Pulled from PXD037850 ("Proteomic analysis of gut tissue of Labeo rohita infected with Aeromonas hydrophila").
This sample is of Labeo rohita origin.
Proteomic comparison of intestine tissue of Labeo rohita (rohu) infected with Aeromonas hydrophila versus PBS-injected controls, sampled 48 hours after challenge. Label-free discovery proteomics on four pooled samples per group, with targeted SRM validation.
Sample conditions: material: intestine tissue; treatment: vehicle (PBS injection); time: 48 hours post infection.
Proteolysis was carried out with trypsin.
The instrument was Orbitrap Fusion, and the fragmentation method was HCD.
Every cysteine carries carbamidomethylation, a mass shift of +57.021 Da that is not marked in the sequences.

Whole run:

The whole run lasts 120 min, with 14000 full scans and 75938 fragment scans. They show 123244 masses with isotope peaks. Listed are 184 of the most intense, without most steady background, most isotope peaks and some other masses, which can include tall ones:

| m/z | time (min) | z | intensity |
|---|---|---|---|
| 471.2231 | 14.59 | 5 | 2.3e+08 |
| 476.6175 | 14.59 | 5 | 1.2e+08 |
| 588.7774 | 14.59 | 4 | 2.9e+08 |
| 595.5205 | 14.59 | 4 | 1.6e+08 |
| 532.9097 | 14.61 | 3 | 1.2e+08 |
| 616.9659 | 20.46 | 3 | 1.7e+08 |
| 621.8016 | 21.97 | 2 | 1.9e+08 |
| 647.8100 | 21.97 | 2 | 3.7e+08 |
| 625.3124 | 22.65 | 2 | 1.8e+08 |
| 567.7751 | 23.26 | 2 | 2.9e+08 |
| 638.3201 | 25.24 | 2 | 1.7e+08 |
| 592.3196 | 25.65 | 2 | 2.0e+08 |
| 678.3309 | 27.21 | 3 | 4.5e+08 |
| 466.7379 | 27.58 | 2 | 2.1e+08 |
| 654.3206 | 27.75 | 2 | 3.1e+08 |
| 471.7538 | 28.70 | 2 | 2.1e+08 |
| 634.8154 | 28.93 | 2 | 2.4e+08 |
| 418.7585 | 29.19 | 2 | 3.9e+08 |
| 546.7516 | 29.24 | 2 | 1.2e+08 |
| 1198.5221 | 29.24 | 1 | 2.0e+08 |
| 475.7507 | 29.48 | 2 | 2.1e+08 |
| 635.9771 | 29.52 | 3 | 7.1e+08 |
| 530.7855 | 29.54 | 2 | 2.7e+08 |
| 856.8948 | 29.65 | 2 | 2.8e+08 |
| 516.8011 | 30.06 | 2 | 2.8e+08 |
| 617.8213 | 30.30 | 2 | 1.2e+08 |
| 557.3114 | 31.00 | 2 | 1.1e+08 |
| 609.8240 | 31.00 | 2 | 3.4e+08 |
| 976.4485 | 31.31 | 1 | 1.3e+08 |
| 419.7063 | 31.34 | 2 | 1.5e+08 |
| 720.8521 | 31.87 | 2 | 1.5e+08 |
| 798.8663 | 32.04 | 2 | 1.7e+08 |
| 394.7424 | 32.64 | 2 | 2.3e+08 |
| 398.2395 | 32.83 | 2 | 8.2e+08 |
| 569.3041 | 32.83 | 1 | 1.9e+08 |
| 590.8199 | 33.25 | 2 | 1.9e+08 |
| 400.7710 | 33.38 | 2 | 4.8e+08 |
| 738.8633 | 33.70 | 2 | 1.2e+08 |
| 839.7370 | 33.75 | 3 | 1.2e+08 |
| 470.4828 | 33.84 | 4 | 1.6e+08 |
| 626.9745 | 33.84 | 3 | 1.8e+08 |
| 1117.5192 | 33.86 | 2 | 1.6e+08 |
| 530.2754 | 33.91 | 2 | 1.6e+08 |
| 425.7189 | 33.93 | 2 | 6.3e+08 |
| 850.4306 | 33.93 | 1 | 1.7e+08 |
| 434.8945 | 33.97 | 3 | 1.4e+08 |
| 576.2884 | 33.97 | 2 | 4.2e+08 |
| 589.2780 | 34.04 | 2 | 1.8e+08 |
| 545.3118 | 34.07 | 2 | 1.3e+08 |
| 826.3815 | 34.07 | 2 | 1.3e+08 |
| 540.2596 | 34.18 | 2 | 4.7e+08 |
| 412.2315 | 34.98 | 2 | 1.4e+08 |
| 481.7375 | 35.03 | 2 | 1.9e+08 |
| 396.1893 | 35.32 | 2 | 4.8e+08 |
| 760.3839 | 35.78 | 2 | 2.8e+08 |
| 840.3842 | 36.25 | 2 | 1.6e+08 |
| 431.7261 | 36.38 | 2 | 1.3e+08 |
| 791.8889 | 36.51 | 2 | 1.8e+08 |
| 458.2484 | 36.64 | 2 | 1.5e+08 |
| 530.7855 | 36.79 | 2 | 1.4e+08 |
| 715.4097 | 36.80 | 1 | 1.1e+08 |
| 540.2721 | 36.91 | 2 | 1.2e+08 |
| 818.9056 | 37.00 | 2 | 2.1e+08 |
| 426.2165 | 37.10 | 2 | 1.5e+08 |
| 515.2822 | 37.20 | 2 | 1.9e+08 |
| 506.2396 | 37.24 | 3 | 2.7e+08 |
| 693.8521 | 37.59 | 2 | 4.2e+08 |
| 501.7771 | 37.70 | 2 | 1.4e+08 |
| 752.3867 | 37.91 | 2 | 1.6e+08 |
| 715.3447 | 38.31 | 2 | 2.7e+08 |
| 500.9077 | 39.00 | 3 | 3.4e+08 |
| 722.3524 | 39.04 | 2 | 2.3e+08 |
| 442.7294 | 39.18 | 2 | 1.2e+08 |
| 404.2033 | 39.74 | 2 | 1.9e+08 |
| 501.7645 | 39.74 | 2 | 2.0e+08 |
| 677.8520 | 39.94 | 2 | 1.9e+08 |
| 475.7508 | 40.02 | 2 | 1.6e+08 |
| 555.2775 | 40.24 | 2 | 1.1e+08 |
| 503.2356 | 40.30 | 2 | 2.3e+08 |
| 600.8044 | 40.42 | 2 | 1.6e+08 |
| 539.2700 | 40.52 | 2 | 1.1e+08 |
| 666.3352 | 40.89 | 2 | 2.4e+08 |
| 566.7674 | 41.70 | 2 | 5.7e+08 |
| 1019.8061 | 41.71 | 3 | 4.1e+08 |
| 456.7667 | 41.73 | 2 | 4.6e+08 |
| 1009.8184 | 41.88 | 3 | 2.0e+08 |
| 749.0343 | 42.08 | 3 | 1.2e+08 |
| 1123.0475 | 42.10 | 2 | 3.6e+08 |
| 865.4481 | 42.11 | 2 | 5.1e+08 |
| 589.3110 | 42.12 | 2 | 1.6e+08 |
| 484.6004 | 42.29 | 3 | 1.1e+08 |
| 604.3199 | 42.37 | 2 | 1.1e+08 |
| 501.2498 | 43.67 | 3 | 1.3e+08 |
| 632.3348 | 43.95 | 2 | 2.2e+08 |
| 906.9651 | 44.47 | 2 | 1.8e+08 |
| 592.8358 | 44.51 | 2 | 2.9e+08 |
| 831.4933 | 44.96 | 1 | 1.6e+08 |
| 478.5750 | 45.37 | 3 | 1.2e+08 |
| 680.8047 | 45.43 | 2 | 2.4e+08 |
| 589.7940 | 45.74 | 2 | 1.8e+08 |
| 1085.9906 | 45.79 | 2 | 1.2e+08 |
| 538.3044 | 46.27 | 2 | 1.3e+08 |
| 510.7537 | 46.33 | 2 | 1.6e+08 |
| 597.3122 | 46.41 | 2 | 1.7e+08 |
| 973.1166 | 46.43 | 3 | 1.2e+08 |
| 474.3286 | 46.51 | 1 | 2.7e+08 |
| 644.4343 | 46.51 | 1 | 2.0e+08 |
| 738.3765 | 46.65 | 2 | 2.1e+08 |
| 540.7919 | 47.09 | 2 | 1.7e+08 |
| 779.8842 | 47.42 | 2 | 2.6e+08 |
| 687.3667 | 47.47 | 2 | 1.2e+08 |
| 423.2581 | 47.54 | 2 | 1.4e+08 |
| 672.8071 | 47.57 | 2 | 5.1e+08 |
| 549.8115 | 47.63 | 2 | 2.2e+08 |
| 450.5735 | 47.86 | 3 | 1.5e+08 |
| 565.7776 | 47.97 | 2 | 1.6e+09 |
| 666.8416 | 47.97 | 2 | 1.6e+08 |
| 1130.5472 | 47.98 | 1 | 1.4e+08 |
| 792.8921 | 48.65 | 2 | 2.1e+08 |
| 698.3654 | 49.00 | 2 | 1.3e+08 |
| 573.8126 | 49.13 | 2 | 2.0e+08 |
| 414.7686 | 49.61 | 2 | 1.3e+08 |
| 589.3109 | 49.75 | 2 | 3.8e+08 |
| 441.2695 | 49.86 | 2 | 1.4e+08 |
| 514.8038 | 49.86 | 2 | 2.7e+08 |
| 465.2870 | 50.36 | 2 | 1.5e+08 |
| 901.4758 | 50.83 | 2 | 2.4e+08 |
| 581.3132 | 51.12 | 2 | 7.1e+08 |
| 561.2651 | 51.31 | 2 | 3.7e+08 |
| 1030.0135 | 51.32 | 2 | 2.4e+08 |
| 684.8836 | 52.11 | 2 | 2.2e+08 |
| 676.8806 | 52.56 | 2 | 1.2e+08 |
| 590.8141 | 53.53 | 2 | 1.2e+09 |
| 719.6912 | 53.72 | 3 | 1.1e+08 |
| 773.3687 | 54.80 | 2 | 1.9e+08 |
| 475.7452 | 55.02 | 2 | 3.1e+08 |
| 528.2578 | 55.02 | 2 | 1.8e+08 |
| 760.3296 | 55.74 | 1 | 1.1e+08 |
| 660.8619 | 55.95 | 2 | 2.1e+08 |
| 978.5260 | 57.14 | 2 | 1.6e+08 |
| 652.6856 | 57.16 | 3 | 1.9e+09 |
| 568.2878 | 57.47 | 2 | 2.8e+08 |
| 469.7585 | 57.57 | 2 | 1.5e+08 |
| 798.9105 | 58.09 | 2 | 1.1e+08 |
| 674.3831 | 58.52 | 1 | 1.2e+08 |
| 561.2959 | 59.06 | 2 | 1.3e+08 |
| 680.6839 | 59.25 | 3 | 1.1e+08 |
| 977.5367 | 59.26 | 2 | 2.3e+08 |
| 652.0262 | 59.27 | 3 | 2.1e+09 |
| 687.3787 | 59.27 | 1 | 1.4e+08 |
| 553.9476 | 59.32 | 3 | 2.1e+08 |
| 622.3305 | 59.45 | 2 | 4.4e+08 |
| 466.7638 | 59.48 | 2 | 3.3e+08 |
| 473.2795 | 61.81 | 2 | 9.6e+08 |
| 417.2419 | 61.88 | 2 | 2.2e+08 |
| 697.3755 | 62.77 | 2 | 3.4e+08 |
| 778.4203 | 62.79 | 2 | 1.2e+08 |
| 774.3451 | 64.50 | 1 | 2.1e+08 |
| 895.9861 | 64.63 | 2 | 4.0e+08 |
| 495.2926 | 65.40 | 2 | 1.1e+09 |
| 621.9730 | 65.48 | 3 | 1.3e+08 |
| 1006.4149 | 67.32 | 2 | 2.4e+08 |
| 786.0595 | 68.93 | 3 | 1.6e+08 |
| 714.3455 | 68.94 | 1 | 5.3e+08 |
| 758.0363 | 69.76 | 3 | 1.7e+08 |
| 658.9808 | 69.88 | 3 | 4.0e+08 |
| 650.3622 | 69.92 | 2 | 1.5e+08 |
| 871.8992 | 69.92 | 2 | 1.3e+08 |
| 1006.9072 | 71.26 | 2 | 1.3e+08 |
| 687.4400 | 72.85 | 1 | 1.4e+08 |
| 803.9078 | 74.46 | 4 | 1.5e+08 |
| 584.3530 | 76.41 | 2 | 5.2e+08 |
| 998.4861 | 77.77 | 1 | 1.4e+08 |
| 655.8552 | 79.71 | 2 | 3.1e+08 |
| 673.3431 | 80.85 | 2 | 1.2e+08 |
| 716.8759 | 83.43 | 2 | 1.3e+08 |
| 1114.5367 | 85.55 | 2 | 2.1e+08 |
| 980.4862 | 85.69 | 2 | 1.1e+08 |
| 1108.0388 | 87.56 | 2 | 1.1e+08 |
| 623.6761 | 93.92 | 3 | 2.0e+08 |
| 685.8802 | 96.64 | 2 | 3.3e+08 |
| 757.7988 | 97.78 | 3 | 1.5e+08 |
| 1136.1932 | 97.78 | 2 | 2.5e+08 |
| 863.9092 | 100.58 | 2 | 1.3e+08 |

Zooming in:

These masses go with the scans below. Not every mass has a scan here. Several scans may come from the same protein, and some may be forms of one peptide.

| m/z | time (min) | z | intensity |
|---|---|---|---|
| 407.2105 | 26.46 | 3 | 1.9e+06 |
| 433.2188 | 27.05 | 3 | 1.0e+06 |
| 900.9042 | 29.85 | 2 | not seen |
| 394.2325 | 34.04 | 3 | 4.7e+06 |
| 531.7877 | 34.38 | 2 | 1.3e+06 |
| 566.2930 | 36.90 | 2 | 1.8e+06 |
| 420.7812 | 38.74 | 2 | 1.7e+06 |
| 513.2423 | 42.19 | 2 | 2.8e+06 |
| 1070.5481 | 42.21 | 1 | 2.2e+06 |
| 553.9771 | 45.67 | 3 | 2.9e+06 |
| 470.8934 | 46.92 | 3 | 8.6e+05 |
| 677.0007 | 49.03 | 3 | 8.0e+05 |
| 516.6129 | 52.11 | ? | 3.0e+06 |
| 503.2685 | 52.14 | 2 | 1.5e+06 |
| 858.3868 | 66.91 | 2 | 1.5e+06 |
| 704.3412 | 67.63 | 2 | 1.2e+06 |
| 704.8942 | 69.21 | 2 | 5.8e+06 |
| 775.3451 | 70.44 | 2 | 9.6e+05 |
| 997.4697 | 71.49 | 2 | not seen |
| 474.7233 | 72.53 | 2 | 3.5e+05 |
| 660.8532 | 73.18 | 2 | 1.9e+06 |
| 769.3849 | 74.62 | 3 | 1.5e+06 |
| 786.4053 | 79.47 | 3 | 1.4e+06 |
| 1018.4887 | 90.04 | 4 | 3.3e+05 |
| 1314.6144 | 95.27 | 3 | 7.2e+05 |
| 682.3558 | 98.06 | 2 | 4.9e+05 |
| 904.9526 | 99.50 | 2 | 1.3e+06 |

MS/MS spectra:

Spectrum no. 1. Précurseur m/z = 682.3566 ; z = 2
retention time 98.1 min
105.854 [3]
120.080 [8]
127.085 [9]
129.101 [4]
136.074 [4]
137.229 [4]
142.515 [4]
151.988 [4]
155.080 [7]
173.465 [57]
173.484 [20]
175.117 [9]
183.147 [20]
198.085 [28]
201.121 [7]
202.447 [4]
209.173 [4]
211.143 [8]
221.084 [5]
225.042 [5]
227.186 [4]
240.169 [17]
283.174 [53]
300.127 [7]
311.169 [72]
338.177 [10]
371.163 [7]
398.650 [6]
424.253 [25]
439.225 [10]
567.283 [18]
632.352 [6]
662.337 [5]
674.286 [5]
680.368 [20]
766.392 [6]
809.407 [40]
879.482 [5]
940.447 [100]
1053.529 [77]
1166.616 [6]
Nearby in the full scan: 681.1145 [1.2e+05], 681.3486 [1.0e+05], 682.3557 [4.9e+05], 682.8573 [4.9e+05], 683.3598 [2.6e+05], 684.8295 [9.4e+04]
Labelled peaks: 940.447 y7; 1053.529 y8; 311.169 b3; 283.174 a3; 809.407 y6; 198.085 b2; 424.253 b4; 680.368 y5; 183.147 internal PI-CO; 567.283 y4; 439.225 y3; 338.177 y2; 175.117 y1; 211.143 internal PI; 1166.616 y9; 136.074 imm Y
Suggested sequence: [+43.0058]-GPILMELQTYR, probability 90%

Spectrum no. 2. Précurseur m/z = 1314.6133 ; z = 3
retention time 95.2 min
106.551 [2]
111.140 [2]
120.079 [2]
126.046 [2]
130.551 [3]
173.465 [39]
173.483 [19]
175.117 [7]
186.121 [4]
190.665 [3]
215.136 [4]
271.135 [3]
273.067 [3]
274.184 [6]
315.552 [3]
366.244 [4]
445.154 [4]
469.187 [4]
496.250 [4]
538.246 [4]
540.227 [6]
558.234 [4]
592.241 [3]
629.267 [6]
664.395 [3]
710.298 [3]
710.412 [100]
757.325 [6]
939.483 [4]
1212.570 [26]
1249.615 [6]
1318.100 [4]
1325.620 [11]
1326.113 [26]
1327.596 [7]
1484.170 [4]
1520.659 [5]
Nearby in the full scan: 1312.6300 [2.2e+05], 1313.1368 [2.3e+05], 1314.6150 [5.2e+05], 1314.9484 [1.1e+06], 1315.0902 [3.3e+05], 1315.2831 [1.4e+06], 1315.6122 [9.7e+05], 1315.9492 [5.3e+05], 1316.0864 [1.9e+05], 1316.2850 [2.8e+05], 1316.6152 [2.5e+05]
Labelled peaks: 710.412 y6; 1326.113 y22^2+ isotope; 1212.570 y20^2+; 1325.620 y22^2+; 175.117 y1; 757.325 b7; 540.227 b5-H2O; 274.184 y2; 1249.615 y10; 629.267 b6; 939.483 y8; 1484.170 y25^2+; 558.234 b5; 215.136 a2; 469.187 b4-H2O; 538.246 internal PPLDD; 271.135 internal AAQ; 120.079 imm F
Suggested sequence: EIEDAAQFATTDPEPPLDDLCNHIFYNDPPLEVR, probability 90%

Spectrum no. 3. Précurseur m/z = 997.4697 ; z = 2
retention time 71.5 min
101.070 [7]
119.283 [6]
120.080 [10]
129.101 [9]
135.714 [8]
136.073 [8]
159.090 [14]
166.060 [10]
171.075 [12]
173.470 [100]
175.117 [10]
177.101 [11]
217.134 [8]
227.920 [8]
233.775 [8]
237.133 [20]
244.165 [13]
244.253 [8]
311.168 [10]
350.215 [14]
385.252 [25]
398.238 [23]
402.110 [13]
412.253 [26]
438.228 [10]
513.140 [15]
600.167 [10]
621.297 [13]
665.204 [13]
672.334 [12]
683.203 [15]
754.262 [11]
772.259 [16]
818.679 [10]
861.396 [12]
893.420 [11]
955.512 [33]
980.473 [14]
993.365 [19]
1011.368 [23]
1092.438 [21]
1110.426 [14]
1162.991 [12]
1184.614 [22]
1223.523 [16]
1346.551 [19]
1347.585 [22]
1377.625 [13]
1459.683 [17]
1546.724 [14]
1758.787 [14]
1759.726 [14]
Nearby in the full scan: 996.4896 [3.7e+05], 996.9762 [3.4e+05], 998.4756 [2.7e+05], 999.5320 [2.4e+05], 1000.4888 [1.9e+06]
Labelled peaks: none
Suggested sequence: unknown

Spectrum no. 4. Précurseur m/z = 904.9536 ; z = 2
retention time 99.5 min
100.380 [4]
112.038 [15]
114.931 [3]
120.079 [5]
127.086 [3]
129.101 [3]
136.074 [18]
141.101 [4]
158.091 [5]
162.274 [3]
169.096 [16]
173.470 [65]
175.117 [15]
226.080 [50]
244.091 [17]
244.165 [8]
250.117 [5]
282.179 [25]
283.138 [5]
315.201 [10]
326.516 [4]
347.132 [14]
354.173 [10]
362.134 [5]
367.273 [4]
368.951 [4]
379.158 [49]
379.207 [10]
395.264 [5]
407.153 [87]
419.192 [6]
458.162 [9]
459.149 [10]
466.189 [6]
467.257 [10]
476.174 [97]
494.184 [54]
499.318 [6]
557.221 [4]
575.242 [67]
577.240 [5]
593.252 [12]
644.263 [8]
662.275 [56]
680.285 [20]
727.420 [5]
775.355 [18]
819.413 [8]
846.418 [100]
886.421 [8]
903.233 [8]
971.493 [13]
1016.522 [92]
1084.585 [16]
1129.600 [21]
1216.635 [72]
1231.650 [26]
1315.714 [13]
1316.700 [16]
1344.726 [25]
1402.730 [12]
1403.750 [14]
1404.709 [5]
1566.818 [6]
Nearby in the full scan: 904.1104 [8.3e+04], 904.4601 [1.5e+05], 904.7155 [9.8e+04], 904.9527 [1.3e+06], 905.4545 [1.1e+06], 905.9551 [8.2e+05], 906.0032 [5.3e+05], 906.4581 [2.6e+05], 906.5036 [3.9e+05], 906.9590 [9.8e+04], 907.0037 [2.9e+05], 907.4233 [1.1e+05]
Labelled peaks: 846.418 y7; 476.174 b4-H2O; 1016.522 y9; 407.153 b3; 1216.635 y11; 575.242 b5-H2O; 662.275 b6-H2O; 494.184 b4; 226.080 b2-H2O; 379.158 a3; 1129.600 y10; 680.285 b6; 775.355 b7-H2O; 136.074 imm Y; 244.091 b2; 175.117 y1; 1315.714 y12; 1402.730 y13; 593.252 b5; 379.207 y3; 886.421 y8-NH3; 466.189 a4; 158.091 y1-NH3; 120.079 imm F
Suggested sequence: [+42.0106]-SNYSVSLIGPSPWGFR, probability 99%

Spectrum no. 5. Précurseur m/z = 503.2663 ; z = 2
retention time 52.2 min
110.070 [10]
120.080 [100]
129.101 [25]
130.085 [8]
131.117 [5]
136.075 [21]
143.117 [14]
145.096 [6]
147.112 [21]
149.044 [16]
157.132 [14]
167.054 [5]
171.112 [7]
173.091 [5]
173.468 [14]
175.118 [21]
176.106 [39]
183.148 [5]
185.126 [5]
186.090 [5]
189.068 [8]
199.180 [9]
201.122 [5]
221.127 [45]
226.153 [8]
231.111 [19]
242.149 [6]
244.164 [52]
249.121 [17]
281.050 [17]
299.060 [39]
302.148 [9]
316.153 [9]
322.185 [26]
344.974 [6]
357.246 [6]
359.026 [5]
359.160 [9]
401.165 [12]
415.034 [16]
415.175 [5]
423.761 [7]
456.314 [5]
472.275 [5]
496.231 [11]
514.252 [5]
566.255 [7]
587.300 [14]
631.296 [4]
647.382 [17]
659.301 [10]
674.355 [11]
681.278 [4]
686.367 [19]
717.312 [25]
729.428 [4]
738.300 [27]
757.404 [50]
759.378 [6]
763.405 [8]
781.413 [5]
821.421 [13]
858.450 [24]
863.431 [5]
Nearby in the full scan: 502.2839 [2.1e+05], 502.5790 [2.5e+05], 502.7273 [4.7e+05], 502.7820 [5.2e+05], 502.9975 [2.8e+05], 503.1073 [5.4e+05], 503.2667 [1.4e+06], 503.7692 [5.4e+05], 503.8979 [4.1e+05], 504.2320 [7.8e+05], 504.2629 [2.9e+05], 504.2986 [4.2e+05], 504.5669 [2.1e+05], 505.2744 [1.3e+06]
Labelled peaks: 120.080 imm F; 244.164 y2; 757.404 y7; 221.127 a2; 129.101 y1-H2O; 858.450 y8; 147.112 y1; 231.111 b2-H2O; 686.367 y6; 249.121 b2; 587.300 y5; 143.117 internal AV-CO; 401.165 internal AVDD; 302.148 b3-H2O; 130.085 y1-NH3; 226.153 y2-H2O; 171.112 internal AV; 145.096 internal TA-CO; 357.246 y3; 472.275 y4; 173.091 internal TA
Suggested sequence: FTAVDDLPK, probability 99%

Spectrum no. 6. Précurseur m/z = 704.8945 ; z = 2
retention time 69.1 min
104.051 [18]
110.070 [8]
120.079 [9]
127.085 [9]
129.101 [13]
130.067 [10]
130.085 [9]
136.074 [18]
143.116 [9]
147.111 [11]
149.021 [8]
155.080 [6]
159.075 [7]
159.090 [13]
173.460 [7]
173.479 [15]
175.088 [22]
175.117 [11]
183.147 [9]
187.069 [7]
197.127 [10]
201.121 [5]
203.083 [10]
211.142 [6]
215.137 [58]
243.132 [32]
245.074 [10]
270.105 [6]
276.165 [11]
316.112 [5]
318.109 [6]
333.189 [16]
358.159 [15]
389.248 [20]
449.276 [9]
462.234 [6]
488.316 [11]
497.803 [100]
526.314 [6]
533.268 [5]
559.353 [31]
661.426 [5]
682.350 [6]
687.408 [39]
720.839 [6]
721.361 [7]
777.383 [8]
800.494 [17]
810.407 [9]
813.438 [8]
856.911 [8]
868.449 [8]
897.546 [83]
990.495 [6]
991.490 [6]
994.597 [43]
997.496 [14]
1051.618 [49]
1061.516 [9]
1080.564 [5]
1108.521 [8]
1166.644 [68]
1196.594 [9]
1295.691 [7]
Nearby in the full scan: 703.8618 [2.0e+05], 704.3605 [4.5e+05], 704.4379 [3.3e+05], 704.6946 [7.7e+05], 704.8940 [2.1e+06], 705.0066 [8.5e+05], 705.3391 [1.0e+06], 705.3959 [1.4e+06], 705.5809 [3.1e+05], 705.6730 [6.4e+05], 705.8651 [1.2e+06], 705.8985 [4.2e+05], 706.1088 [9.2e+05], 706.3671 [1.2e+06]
Labelled peaks: 497.803 y9^2+; 897.546 y8; 1166.644 y11; 215.137 a2; 1051.618 y10; 994.597 y9; 687.408 y6; 243.132 b2; 559.353 y5; 389.248 y3; 800.494 y7; 358.159 b3; 175.117 y1; 276.165 y2; 488.316 y4; 245.074 internal ED; 127.085 internal GP-CO; 449.276 y8^2+; 183.147 internal PL-CO; 1295.691 y12; 526.314 y10^2+; 155.080 internal GP; 211.142 internal PL; 270.105 internal DGP
Suggested sequence: LEDGPPLQAVLTR, probability 99%

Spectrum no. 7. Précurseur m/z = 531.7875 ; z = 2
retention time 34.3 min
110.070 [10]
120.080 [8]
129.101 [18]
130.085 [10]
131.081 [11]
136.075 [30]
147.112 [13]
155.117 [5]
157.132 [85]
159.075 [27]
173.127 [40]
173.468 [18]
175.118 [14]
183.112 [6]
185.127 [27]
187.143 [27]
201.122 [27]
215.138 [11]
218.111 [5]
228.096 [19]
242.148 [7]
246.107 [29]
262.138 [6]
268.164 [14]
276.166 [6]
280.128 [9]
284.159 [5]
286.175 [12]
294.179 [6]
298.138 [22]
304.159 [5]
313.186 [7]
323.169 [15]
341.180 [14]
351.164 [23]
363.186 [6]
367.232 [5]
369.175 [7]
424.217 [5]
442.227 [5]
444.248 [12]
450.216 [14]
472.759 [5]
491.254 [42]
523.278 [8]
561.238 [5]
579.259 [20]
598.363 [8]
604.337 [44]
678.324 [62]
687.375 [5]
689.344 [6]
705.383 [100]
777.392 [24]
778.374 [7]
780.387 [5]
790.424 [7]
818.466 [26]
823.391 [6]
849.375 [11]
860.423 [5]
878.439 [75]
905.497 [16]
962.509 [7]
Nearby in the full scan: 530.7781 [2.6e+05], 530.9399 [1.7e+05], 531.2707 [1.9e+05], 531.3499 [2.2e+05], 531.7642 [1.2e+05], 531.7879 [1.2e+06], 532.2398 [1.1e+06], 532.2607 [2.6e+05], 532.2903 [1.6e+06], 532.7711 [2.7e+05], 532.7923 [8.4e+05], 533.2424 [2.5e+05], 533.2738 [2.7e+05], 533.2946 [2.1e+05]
Labelled peaks: 157.132 a2; 878.439 y8; 678.324 y6; 185.127 b2; 777.392 y7; 579.259 y5; 129.101 y1-H2O; 268.164 b3-H2O; 450.216 y4; 147.112 y1; 286.175 b3; 130.085 y1-NH3; 262.138 y2; 363.186 y3; 860.423 y8-H2O; 367.232 b4-H2O
Suggested sequence: AITVVESTDK, probability 99%
Probable co-eluting peptide: TGSLTITNTR (2+), giving 159.075 b2; 175.118 y1; 246.107 b3; 276.166 y2; 491.254 y4; 604.337 y5; 705.383 y6; 818.466 y7; 905.497 y8

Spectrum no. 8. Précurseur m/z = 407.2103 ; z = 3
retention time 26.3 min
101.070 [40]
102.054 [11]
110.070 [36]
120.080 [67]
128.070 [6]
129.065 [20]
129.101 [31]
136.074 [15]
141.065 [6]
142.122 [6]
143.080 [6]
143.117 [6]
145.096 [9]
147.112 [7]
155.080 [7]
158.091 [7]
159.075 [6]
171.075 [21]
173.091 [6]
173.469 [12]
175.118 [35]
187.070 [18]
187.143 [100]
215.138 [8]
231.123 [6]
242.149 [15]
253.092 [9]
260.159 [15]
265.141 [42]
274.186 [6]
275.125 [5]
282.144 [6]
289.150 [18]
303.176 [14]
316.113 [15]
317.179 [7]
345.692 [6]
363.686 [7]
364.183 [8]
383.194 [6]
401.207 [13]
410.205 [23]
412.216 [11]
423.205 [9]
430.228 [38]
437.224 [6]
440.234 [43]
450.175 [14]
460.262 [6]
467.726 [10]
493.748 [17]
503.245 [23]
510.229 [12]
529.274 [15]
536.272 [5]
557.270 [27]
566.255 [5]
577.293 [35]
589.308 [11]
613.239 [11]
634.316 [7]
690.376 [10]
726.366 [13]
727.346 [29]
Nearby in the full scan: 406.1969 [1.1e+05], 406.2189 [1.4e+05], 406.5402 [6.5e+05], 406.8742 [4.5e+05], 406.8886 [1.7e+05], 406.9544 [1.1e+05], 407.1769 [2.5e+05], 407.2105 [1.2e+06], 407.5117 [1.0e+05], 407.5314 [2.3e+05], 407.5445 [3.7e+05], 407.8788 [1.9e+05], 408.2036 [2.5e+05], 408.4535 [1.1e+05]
Labelled peaks: 187.143 a2; 440.234 y3; 101.070 imm Q; 110.070 imm H; 175.118 y1; 577.293 y4; 503.245 y8^2+; 289.150 y4^2+; 316.113 internal ADE; 303.176 y2; 102.054 imm E; 690.376 y5; 467.726 y7^2+; 423.205 y3-NH3; 215.138 b2; 158.091 y1-NH3; 345.692 y5^2+; 383.194 b4-H2O
Suggested sequence: TIADELHHQR, probability 99%

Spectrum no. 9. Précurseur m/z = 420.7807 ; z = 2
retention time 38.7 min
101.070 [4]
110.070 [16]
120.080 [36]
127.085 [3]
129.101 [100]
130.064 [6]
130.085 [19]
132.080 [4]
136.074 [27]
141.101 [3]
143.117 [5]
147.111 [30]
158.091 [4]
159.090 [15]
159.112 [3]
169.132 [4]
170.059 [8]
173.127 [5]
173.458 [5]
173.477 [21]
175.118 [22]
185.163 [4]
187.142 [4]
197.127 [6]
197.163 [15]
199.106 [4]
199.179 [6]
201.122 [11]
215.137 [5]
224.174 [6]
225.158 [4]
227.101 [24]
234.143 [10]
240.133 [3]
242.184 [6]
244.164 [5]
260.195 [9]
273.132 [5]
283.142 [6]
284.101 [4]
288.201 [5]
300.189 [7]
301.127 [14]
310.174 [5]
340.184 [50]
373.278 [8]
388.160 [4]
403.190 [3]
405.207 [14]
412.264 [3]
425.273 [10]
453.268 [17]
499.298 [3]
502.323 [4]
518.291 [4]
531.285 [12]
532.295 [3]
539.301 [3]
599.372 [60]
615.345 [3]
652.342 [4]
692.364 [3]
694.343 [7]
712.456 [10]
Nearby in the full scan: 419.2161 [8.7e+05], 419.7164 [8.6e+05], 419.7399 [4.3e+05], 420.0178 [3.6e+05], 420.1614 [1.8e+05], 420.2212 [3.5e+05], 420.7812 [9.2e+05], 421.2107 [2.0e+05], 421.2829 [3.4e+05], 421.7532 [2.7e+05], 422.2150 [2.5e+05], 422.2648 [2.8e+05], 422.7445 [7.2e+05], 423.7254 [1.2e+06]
Labelled peaks: 129.101 y1-H2O; 599.372 y5; 340.184 internal LPE; 147.111 y1; 130.085 y1-NH3; 453.268 internal LPEL; 712.456 y6; 260.195 y2; 373.278 y3; 300.189 y5^2+; 242.184 b2; 224.174 b2-H2O; 502.323 y4; 225.158 b2-NH3; 412.264 parent-NH3^2+
Suggested sequence: KLPELIK, probability 90% or KLPELLK, probability 5%

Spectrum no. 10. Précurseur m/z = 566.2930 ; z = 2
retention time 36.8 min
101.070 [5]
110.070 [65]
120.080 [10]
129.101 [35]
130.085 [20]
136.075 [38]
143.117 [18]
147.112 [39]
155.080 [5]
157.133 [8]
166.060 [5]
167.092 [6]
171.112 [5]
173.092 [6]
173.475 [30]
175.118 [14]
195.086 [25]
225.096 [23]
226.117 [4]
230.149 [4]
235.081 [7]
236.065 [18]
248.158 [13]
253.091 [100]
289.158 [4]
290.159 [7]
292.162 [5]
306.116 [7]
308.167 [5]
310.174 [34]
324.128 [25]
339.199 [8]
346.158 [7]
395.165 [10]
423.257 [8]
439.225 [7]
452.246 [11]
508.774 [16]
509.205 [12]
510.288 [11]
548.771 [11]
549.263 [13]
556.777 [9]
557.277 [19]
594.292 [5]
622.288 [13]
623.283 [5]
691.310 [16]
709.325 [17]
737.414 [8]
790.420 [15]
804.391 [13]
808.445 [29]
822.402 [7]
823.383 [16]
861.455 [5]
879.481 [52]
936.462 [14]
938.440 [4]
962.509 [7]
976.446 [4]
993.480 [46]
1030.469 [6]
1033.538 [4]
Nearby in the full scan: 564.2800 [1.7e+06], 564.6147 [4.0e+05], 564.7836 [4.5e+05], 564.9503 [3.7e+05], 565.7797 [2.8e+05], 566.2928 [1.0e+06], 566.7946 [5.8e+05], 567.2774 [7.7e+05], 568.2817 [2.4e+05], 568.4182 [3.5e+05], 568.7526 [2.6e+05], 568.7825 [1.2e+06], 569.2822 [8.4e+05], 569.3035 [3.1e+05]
Labelled peaks: 253.091 b2; 110.070 imm H; 879.481 y8; 147.112 y1; 136.075 imm Y; 129.101 y1-H2O; 310.174 y2; 808.445 y7; 324.128 b3; 225.096 a2; 130.085 y1-NH3; 557.277 parent-H2O^2+; 709.325 b7; 508.774 y9^2+; 691.310 b7-H2O; 804.391 b8-H2O; 622.288 b6; 509.205 b5; 510.288 y4; 395.165 b4; 423.257 y3; 737.414 y6; 822.402 b8; 235.081 b2-H2O; 346.158 b7-H2O^2+; 306.116 b3-H2O; 594.292 a6; 292.162 y2-H2O
Suggested sequence: DHAANISLYK, probability 99%

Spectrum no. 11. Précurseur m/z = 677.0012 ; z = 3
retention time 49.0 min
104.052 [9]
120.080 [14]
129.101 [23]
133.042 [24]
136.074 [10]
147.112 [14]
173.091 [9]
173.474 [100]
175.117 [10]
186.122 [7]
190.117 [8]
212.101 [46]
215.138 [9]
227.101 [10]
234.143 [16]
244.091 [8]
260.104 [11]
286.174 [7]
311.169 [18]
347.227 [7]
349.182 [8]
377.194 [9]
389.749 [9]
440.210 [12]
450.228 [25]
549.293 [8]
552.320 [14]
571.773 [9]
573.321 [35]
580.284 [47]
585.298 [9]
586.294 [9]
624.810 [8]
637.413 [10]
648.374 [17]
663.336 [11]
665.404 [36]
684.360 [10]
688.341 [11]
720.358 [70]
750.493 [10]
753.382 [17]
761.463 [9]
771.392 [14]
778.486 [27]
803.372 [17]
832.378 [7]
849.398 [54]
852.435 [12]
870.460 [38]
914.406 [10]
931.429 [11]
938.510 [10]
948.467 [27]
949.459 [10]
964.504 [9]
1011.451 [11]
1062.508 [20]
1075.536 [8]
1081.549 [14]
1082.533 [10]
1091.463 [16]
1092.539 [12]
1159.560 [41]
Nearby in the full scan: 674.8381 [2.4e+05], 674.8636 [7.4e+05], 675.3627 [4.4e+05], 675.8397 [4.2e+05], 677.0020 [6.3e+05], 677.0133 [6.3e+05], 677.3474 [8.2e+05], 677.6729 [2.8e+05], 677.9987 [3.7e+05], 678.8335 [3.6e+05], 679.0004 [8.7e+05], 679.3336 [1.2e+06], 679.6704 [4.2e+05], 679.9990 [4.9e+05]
Labelled peaks: 665.404 b6; 573.321 y5; 778.486 b7; 133.042 imm C(cam); 129.101 y1-H2O; 648.374 b6-NH3; 803.372 y7; 234.143 y2; 1091.463 y9; 552.320 b5; 147.112 y1; 688.341 y6; 931.429 y8; 637.413 a6; 914.406 y8-NH3; 750.493 a7; 938.510 b8; 761.463 b7-NH3; 389.749 b7^2+; 347.227 y3
Suggested sequence: QGRPIILCCQDDPEISK, probability 99%

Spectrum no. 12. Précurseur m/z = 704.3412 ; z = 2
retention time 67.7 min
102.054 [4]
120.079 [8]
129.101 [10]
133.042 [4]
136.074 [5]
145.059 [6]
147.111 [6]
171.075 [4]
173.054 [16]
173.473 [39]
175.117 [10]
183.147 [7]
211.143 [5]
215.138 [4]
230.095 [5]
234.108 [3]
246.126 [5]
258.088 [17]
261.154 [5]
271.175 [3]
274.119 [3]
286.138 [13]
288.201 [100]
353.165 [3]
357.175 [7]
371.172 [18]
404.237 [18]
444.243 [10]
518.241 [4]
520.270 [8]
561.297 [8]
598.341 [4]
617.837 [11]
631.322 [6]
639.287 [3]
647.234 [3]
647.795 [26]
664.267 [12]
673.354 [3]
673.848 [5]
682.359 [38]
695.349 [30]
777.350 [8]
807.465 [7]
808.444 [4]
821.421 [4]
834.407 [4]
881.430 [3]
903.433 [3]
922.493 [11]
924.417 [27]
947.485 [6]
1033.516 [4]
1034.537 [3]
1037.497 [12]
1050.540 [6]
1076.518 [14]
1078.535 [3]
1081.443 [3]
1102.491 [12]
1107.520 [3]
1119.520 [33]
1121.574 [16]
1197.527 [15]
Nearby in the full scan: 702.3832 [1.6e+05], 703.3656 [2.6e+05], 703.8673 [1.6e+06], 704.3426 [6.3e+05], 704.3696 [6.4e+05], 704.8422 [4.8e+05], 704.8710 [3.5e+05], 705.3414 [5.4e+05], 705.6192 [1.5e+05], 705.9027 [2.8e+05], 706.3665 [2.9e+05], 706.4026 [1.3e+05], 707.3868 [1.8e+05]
Labelled peaks: 924.417 y7; 647.795 y10^2+; 371.172 b3; 1197.527 y9; 1037.497 y8; 664.267 y5; 129.101 y1-H2O; 120.079 imm F; 777.350 y6; 183.147 a2; 631.322 b5; 147.111 y1; 211.143 b2; 261.154 y2; 518.241 internal PCIF; 102.054 imm E; 133.042 imm C(cam); 647.234 y5-NH3; 639.287 y10-NH3^2+; 353.165 b3-H2O
Suggested sequence: LPCIFICENNK, probability 99%

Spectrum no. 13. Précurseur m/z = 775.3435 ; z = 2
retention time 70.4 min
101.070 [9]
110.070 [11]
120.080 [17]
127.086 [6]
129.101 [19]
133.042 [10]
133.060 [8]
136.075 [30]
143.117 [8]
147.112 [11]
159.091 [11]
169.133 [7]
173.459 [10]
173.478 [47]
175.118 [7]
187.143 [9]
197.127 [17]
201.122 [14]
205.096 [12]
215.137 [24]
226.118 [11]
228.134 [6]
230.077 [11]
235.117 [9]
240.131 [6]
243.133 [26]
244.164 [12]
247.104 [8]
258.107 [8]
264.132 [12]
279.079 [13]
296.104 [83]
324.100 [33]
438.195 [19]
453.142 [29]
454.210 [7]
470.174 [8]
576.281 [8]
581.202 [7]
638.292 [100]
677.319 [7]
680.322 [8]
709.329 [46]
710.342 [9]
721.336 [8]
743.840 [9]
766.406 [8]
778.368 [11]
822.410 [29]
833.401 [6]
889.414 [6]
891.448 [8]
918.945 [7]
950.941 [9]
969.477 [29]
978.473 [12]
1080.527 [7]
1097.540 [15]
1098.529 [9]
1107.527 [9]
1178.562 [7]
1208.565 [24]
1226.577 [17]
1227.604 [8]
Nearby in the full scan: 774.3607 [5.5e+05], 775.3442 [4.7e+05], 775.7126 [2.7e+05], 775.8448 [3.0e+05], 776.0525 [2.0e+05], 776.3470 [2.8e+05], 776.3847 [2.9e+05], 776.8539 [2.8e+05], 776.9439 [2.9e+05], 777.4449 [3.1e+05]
Labelled peaks: 638.292 y5; 296.104 a2; 709.329 y6; 324.100 b2; 136.075 imm Y; 822.410 y7; 453.142 b3; 969.477 y8; 1208.565 y10-H2O; 129.101 y1-H2O; 1226.577 y10; 120.080 imm F; 1097.540 y9; 147.112 y1; 133.042 a1; 101.070 imm Q; 258.107 internal EQ; 581.202 b4; 454.210 y3
Suggested sequence: CYEQFLAPSCFK, probability 99%

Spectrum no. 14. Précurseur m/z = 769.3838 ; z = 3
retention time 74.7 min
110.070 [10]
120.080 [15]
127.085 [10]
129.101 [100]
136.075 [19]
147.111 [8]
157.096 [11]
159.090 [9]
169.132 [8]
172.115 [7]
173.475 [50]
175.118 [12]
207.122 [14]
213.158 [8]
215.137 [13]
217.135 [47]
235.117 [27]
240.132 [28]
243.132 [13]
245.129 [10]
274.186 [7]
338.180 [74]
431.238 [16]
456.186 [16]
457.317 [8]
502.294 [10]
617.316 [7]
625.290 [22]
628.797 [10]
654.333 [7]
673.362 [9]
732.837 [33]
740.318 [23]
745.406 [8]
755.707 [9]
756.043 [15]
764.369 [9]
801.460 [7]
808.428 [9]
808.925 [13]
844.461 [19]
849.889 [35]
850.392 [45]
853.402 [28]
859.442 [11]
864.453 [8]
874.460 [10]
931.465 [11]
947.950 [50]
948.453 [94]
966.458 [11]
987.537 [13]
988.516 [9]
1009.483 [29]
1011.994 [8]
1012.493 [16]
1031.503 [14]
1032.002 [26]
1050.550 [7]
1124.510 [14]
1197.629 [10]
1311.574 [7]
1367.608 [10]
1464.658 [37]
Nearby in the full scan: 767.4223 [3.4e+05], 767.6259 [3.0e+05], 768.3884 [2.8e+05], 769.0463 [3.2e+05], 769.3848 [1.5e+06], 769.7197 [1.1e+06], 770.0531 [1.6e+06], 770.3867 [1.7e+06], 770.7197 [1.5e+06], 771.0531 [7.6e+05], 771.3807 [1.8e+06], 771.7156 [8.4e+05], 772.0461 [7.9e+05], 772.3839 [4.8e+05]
Labelled peaks: 217.135 a2; 1032.002 y18^2+ isotope; 1031.503 y18^2+; 808.925 y14^2+ isotope; 987.537 y8; 175.118 y1; 859.442 y7; 245.129 b2; 502.294 y4; 808.428 y14^2+; 274.186 y2; 617.316 y5
Suggested sequence: MLSNNMASVEELKEIDVEVR, probability 90%

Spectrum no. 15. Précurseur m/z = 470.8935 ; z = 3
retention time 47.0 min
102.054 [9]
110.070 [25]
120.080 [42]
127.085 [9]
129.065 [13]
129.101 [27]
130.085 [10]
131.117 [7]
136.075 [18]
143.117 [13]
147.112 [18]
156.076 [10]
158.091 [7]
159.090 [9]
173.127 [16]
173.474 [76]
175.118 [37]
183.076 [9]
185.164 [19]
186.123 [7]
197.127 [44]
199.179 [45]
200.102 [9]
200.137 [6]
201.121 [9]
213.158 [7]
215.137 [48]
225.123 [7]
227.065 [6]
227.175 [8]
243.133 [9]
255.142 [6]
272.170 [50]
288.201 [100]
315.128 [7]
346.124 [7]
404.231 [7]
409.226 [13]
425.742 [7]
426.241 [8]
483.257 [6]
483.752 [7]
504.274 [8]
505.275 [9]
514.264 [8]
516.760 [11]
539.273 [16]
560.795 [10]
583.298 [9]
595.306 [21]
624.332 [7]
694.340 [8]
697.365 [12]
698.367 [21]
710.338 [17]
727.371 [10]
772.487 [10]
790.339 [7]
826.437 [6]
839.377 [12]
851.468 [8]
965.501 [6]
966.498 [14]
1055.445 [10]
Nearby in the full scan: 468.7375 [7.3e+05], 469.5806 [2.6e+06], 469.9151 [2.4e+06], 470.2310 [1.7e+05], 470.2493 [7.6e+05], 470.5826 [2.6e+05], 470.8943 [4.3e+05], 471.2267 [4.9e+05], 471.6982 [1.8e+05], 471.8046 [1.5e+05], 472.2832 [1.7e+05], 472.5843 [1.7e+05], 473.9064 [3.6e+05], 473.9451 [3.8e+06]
Labelled peaks: 272.170 y2; 199.179 a2; 175.118 y1; 110.070 imm H; 595.306 y4; 710.338 y5; 409.226 y3; 839.377 y6; 1055.445 y8; 102.054 imm E; 159.090 imm W; 227.175 b2; 346.124 internal EDT; 158.091 y1-NH3; 255.142 y2-NH3
Suggested sequence: LIEDTEDWHPR, probability 99%

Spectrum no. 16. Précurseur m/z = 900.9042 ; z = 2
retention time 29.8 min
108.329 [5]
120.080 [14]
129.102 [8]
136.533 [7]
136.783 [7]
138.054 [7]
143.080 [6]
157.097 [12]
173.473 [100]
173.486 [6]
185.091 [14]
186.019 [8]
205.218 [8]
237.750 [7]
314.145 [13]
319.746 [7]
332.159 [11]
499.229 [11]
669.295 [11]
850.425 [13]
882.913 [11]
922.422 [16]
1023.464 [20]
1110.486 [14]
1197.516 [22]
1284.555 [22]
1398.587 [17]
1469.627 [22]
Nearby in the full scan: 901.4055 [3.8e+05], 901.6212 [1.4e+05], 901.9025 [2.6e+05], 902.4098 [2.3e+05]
Labelled peaks: 1284.555 b14; 1197.516 b13; 1469.627 y16; 1023.464 y11; 1398.587 y15; 922.422 y10; 185.091 b2; 1110.486 y12; 120.080 imm F; 314.145 b3-H2O; 157.097 a2; 332.159 b3; 499.229 b5-H2O
Suggested sequence: SPFANSSSTSSSGSSSPAR, probability 90%

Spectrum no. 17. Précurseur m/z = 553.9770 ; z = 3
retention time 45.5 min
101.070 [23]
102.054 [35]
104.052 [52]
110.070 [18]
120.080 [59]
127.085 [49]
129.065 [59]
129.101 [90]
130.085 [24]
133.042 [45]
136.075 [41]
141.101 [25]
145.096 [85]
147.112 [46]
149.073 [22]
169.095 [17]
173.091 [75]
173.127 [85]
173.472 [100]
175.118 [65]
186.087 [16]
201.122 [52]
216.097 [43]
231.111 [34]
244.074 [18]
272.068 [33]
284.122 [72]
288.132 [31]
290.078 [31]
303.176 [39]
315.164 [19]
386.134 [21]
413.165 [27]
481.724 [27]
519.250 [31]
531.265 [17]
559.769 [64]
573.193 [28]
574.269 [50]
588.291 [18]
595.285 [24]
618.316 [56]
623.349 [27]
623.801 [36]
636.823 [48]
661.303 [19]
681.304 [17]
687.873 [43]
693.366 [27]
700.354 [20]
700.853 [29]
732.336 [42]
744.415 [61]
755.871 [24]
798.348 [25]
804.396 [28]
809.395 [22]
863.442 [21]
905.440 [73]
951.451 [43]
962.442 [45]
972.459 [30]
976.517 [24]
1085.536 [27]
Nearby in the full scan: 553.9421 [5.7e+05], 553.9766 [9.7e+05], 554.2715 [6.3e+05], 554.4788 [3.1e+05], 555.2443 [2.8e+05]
Labelled peaks: 129.101 y1-H2O; 145.096 a2; 173.091 b2; 744.415 y13^2+; 147.112 y1; 687.873 y12^2+; 102.054 imm E; 623.349 y11^2+; 130.085 y1-NH3; 976.517 y8; 863.442 y7
Suggested sequence: TALEGLVLKDEDKTK, probability 90%

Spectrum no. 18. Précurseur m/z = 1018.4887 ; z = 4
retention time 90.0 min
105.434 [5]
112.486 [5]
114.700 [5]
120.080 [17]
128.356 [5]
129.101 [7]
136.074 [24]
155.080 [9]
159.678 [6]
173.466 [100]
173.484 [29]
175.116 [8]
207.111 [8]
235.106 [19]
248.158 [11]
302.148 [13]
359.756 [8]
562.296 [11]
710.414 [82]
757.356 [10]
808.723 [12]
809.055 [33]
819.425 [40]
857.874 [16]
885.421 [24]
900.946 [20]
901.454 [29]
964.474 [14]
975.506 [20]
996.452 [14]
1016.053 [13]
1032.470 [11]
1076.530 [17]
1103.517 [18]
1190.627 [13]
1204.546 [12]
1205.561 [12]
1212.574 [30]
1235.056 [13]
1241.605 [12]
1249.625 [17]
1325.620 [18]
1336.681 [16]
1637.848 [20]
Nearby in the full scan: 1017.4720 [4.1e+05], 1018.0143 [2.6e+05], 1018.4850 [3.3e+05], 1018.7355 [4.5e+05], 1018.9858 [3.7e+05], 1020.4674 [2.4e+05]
Labelled peaks: 710.414 y6; 809.055 y20^3+ isotope; 1212.574 y20^2+; 136.074 imm Y; 885.421 b8; 1325.620 y22^2+; 1103.517 b10; 1249.625 y10; 120.080 imm F; 808.723 y20^3+; 1032.470 b9; 757.356 b7; 175.116 y1
Suggested sequence: KEIEDAAQFATTDPEPPLDDLCNHIFYNDPPLEVR via the M+1 peak, probability 60%

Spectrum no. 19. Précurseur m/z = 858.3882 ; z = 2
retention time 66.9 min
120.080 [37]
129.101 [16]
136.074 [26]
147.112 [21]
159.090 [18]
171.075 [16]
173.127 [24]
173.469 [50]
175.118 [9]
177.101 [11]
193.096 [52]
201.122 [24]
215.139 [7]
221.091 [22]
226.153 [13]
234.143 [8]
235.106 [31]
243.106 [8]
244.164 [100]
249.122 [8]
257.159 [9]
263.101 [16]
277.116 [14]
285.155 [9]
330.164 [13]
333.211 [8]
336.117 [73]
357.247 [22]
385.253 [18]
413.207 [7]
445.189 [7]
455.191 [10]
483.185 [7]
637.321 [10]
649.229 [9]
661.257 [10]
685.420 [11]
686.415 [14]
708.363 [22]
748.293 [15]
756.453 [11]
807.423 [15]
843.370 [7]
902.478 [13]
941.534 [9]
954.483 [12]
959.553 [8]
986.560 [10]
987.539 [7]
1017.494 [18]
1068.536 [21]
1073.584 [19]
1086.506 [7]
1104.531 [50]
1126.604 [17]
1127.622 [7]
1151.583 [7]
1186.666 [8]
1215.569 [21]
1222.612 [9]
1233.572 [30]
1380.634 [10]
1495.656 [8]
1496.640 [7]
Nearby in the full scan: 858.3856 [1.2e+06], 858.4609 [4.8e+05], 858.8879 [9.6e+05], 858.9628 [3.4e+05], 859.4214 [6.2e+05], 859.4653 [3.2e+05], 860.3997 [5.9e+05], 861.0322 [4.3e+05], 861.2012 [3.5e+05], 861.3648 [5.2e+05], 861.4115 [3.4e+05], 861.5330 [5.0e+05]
Labelled peaks: 244.164 y2; 336.117 b3; 193.096 a2; 1104.531 y10; 120.080 imm F; 235.106 internal DF-CO; 1233.572 y11; 136.074 imm Y; 357.247 y3; 221.091 b2; 1215.569 y11-H2O; 147.112 y1; 1017.494 y9; 129.101 y1-H2O; 263.101 internal DF; 277.116 internal FE; 902.478 y8; 226.153 y2-H2O; 1380.634 y12; 455.191 a4; 249.122 internal FE-CO; 1495.656 y13; 483.185 b4; 445.189 internal DTEV
Suggested sequence: GYDFESDTDTEVIPK, probability 99%
Probable co-eluting peptide: SLETAM[+15.9949]NFVAQNTFK (2+), giving 201.122 b2; 330.164 b3; 637.321 y5; 708.363 y6; 1068.536 y9

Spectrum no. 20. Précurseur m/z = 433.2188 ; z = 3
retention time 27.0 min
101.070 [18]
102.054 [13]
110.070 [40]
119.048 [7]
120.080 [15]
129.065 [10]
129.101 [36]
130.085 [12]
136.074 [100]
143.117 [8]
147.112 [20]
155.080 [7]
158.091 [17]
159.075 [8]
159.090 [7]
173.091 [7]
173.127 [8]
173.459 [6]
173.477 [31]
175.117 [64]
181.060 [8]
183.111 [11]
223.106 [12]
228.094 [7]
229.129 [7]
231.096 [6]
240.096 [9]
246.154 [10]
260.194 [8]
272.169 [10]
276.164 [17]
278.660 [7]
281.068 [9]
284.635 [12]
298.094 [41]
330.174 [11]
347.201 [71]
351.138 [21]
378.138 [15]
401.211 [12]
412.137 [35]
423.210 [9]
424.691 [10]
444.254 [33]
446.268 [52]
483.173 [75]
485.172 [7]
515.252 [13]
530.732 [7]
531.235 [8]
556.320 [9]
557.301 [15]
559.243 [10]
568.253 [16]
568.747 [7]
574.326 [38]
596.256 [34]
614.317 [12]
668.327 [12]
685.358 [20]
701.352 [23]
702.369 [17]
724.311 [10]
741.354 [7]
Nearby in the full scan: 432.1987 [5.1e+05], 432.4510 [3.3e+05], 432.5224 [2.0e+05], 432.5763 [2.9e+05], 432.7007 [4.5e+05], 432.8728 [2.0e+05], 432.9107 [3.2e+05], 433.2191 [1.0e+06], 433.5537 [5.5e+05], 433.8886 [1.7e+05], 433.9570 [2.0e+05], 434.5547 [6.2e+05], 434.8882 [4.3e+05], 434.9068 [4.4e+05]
Labelled peaks: 483.173 b4; 347.201 y3; 175.117 y1; 446.268 y4; 298.094 b2; 110.070 imm H; 574.326 y5; 412.137 b3; 596.256 b5; 685.358 y6-NH3; 101.070 imm Q; 158.091 y1-NH3; 557.301 y5-NH3; 330.174 y3-NH3; 246.154 y2; 724.311 b6; 556.320 y5-H2O; 229.129 y2-NH3; 278.660 y5-H2O^2+; 155.080 internal TA-H2O; 173.091 internal TA
Suggested sequence: CHNALQQVTAR, probability 99%
Probable co-eluting peptide: YSVNPER (2+), giving 401.211 y3; 515.252 y4; 614.317 y5; 701.352 y6

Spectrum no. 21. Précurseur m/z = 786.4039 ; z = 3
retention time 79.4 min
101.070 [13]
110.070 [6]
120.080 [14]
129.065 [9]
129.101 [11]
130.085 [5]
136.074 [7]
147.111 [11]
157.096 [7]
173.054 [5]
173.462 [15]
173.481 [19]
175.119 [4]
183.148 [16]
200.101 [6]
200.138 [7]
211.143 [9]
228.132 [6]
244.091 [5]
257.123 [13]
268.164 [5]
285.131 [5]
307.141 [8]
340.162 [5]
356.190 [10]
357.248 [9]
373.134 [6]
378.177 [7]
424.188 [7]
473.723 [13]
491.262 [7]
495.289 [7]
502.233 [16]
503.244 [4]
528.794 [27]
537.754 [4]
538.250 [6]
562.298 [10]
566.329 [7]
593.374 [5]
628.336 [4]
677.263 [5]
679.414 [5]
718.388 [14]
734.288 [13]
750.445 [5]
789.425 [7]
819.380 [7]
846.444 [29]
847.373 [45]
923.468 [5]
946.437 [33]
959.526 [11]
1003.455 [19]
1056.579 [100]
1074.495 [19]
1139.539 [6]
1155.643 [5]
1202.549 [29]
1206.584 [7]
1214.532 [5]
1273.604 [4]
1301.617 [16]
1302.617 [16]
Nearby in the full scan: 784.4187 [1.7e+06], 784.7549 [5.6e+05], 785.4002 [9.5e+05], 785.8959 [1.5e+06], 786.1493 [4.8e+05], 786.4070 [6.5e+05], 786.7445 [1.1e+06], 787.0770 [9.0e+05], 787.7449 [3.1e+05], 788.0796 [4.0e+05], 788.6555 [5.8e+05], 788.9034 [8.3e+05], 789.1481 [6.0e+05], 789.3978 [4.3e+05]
Labelled peaks: 1056.579 y11; 847.373 b8; 946.437 b9; 1202.549 b12; 846.444 y9; 528.794 y11^2+; 1003.455 b10; 1074.495 b11; 502.233 b10^2+; 1302.617 b13 isotope; 183.148 internal PL-CO; 1301.617 b13; 120.080 imm F; 718.388 y7; 734.288 b7; 473.723 b9^2+; 101.070 imm Q; 257.123 internal GAQ; 147.111 y1; 959.526 y10; 129.101 y1-H2O; 562.298 y5; 356.190 internal VGAQ; 129.065 internal GA; 211.143 internal PL; 307.141 y2; 424.188 b8^2+; 789.425 y8; 157.096 internal VG; 495.289 internal PLGAGV; 491.262 y4; 136.074 imm Y; 378.177 y3; 200.138 internal QV-CO; 200.101 internal AQ; 110.070 imm H; 228.132 internal QV; 173.054 internal GN[+0.9840]; 285.131 b2; 268.164 internal PLG; 130.085 y1-NH3; 677.263 b6; 1155.643 y12; 537.754 b11^2+
Suggested sequence: HFYGGN[+0.9840]GIVGAQVPLGAGVALACK, probability 95%

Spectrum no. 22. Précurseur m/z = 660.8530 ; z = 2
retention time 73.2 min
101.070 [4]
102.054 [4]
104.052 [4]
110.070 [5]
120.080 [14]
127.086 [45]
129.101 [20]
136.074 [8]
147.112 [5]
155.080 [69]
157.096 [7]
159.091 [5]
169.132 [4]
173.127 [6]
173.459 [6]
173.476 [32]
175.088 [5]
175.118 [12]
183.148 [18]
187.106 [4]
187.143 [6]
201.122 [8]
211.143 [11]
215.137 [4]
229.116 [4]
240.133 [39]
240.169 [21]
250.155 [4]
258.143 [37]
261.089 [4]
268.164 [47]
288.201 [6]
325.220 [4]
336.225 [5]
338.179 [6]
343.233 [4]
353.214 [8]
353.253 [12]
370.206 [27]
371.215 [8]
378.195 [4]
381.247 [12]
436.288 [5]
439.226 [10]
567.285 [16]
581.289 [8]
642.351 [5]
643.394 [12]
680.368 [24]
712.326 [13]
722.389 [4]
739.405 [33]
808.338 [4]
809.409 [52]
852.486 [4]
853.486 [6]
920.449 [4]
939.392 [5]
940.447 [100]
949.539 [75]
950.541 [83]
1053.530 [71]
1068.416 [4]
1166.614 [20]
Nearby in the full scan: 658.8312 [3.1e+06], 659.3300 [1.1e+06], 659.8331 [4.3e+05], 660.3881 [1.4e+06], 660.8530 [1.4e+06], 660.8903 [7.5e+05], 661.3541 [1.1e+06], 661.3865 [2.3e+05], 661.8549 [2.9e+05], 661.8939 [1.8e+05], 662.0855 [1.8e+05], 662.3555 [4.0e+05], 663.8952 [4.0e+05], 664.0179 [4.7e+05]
Relative to scan 1, this peptide measures about 43.01 Da lighter. The peaks in common include that scan's y2, y3, y4, y5, y6, y7, y8 and y9. Moved by the same mass: scan 1's b2 to 155.080, b3 to 268.164, b4 to 381.247.
Labelled peaks: 940.447 y7; 1053.530 y8; 155.080 b2; 809.409 y6; 268.164 b3; 127.086 a2; 680.368 y5; 240.169 a3; 1166.614 y9; 183.148 internal PI-CO; 567.285 y4; 353.253 a4; 175.118 y1; 381.247 b4; 211.143 internal PI; 439.226 y3; 136.074 imm Y; 338.179 y2; 104.052 imm M; 101.070 imm Q; 102.054 imm E; 250.155 b3-H2O; 261.089 internal ME
Suggested sequence: GPILMELQTYR, probability 70% or GPIIMELQTYR, probability 30%
Probable co-eluting peptide: GVTLPLPPAGELR (2+), giving 157.096 b2; 258.143 b3; 288.201 y2; 642.351 y6; 739.405 y7; 852.486 y8; 949.539 y9

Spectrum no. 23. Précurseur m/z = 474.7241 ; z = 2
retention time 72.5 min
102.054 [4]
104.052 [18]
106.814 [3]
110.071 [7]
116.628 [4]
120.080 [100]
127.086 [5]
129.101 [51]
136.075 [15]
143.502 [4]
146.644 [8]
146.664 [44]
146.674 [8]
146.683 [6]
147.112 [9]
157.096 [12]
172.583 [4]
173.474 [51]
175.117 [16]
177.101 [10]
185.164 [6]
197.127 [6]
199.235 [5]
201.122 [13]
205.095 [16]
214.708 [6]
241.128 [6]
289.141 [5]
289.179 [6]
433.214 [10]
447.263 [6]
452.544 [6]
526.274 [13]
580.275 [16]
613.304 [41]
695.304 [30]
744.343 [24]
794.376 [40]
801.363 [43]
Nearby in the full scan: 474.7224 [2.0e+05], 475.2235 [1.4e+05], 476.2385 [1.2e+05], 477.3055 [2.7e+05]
Labelled peaks: 120.080 imm F; 801.363 y7; 613.304 y5; 744.343 y6; 104.052 imm M; 205.095 b2; 175.117 y1; 526.274 y4; 177.101 a2
Suggested sequence: FGMSGFFR, probability 99%

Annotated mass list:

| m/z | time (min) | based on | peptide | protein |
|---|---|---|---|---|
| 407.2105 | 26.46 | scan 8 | TIADELHHQR | glutamine--fructose-6-phosphate transaminase (isomerizing) (A0A498LPI3) |
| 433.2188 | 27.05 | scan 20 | CHNALQQVTAR | glutamine--fructose-6-phosphate transaminase (isomerizing) (A0A498LPI3) |
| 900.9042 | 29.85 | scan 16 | SPFANSSSTSSSGSSSPAR | PDZ and LIM domain 5-like isoform X1 (A0A498MHG1) |
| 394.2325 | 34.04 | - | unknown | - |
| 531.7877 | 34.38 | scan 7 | AITVVESTDK | Endonuclease 8-like 1 (A0A498M379) |
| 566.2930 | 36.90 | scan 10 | DHAANISLYK | glutamine--fructose-6-phosphate transaminase (isomerizing) (A0A498LPI3) |
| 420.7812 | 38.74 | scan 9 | KLPELIK | glutamine--fructose-6-phosphate transaminase (isomerizing) (A0A498LPI3) |
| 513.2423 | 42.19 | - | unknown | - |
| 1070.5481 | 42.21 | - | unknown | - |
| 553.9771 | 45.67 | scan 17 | TALEGLVLKDEDKTK | Endonuclease 8-like 1 (A0A498M379) |
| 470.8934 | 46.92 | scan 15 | LIEDTEDWHPR | PDZ and LIM domain 5-like isoform X1 (A0A498MHG1) |
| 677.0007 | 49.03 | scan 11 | QGRPIILCCQDDPEISK | glutamine--fructose-6-phosphate transaminase (isomerizing) (A0A498LPI3) |
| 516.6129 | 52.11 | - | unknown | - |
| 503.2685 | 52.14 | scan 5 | FTAVDDLPK | Endonuclease 8-like 1 (A0A498M379) |
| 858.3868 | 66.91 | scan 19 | GYDFESDTDTEVIPK | glutamine--fructose-6-phosphate transaminase (isomerizing) (A0A498LPI3) |
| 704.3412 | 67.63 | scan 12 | LPCIFICENNK | Pyruvate dehydrogenase E1 component subunit alpha (A0A498NJF9) |
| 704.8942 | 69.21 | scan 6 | LEDGPPLQAVLTR | Pyruvate dehydrogenase E1 component subunit alpha (A0A498NJF9) |
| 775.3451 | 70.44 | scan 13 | CYEQFLAPSCFK | PDZ and LIM domain 5-like isoform X1 (A0A498MHG1) |
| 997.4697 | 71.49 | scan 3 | unknown | - |
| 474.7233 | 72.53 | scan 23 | FGMSGFFR | Endonuclease 8-like 1 (A0A498M379) |
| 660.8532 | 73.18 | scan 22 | GPILMELQTYR (I or L uncertain) | Pyruvate dehydrogenase E1 component subunit alpha (A0A498NJF9) |
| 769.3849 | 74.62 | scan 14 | MLSNNMASVEELKEIDVEVR | Pyruvate dehydrogenase E1 component subunit alpha (A0A498NJF9) |
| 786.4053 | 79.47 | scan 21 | HFYGGN[+0.9840]GIVGAQVPLGAGVALACK | Pyruvate dehydrogenase E1 component subunit alpha (A0A498NJF9) |
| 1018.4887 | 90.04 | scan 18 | KEIEDAAQFATTDPEPPLDDLCNHIFYNDPPLEVR via the M+1 peak (uncertain) | Pyruvate dehydrogenase E1 component subunit alpha (A0A498NJF9), if the peptide is right |
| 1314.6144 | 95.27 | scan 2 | EIEDAAQFATTDPEPPLDDLCNHIFYNDPPLEVR | Pyruvate dehydrogenase E1 component subunit alpha (A0A498NJF9) |
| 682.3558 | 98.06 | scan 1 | [+43.0058]-GPILMELQTYR | Pyruvate dehydrogenase E1 component subunit alpha (A0A498NJF9) |
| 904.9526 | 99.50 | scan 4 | [+42.0106]-SNYSVSLIGPSPWGFR | PDZ and LIM domain 5-like isoform X1 (A0A498MHG1) |

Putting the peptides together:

- Scans 1, 2, 6, 12, 14, 21 and 22: 6 peptides of Pyruvate dehydrogenase E1 component subunit alpha (ROHU_016499, A0A498NJF9). These scans cover residues 213-225, 326-349, 383-393, 445-455, 491-510 and 512-545 of its 557 residues. Scan 18 may belong here too.
- Scans 4, 13, 15 and 16: 4 peptides of PDZ and LIM domain 5-like isoform X1 (ROHU_007228, A0A498MHG1). These scans cover residues 2-17, 197-215, 302-312 and 488-499 of its 614 residues.
- Scans 5, 7, 17 and 23: 4 peptides of Endonuclease 8-like 1 (ROHU_028140, A0A498M379). These scans cover residues 224-240, 300-314 and 318-327 of its 486 residues.
- Scans 8, 9, 10, 11, 19 and 20: 6 peptides of glutamine--fructose-6-phosphate transaminase (isomerizing) (ROHU_011980, A0A498LPI3). These scans cover residues 41-50, 129-143, 505-511, 522-531 and 595-622 of its 674 residues.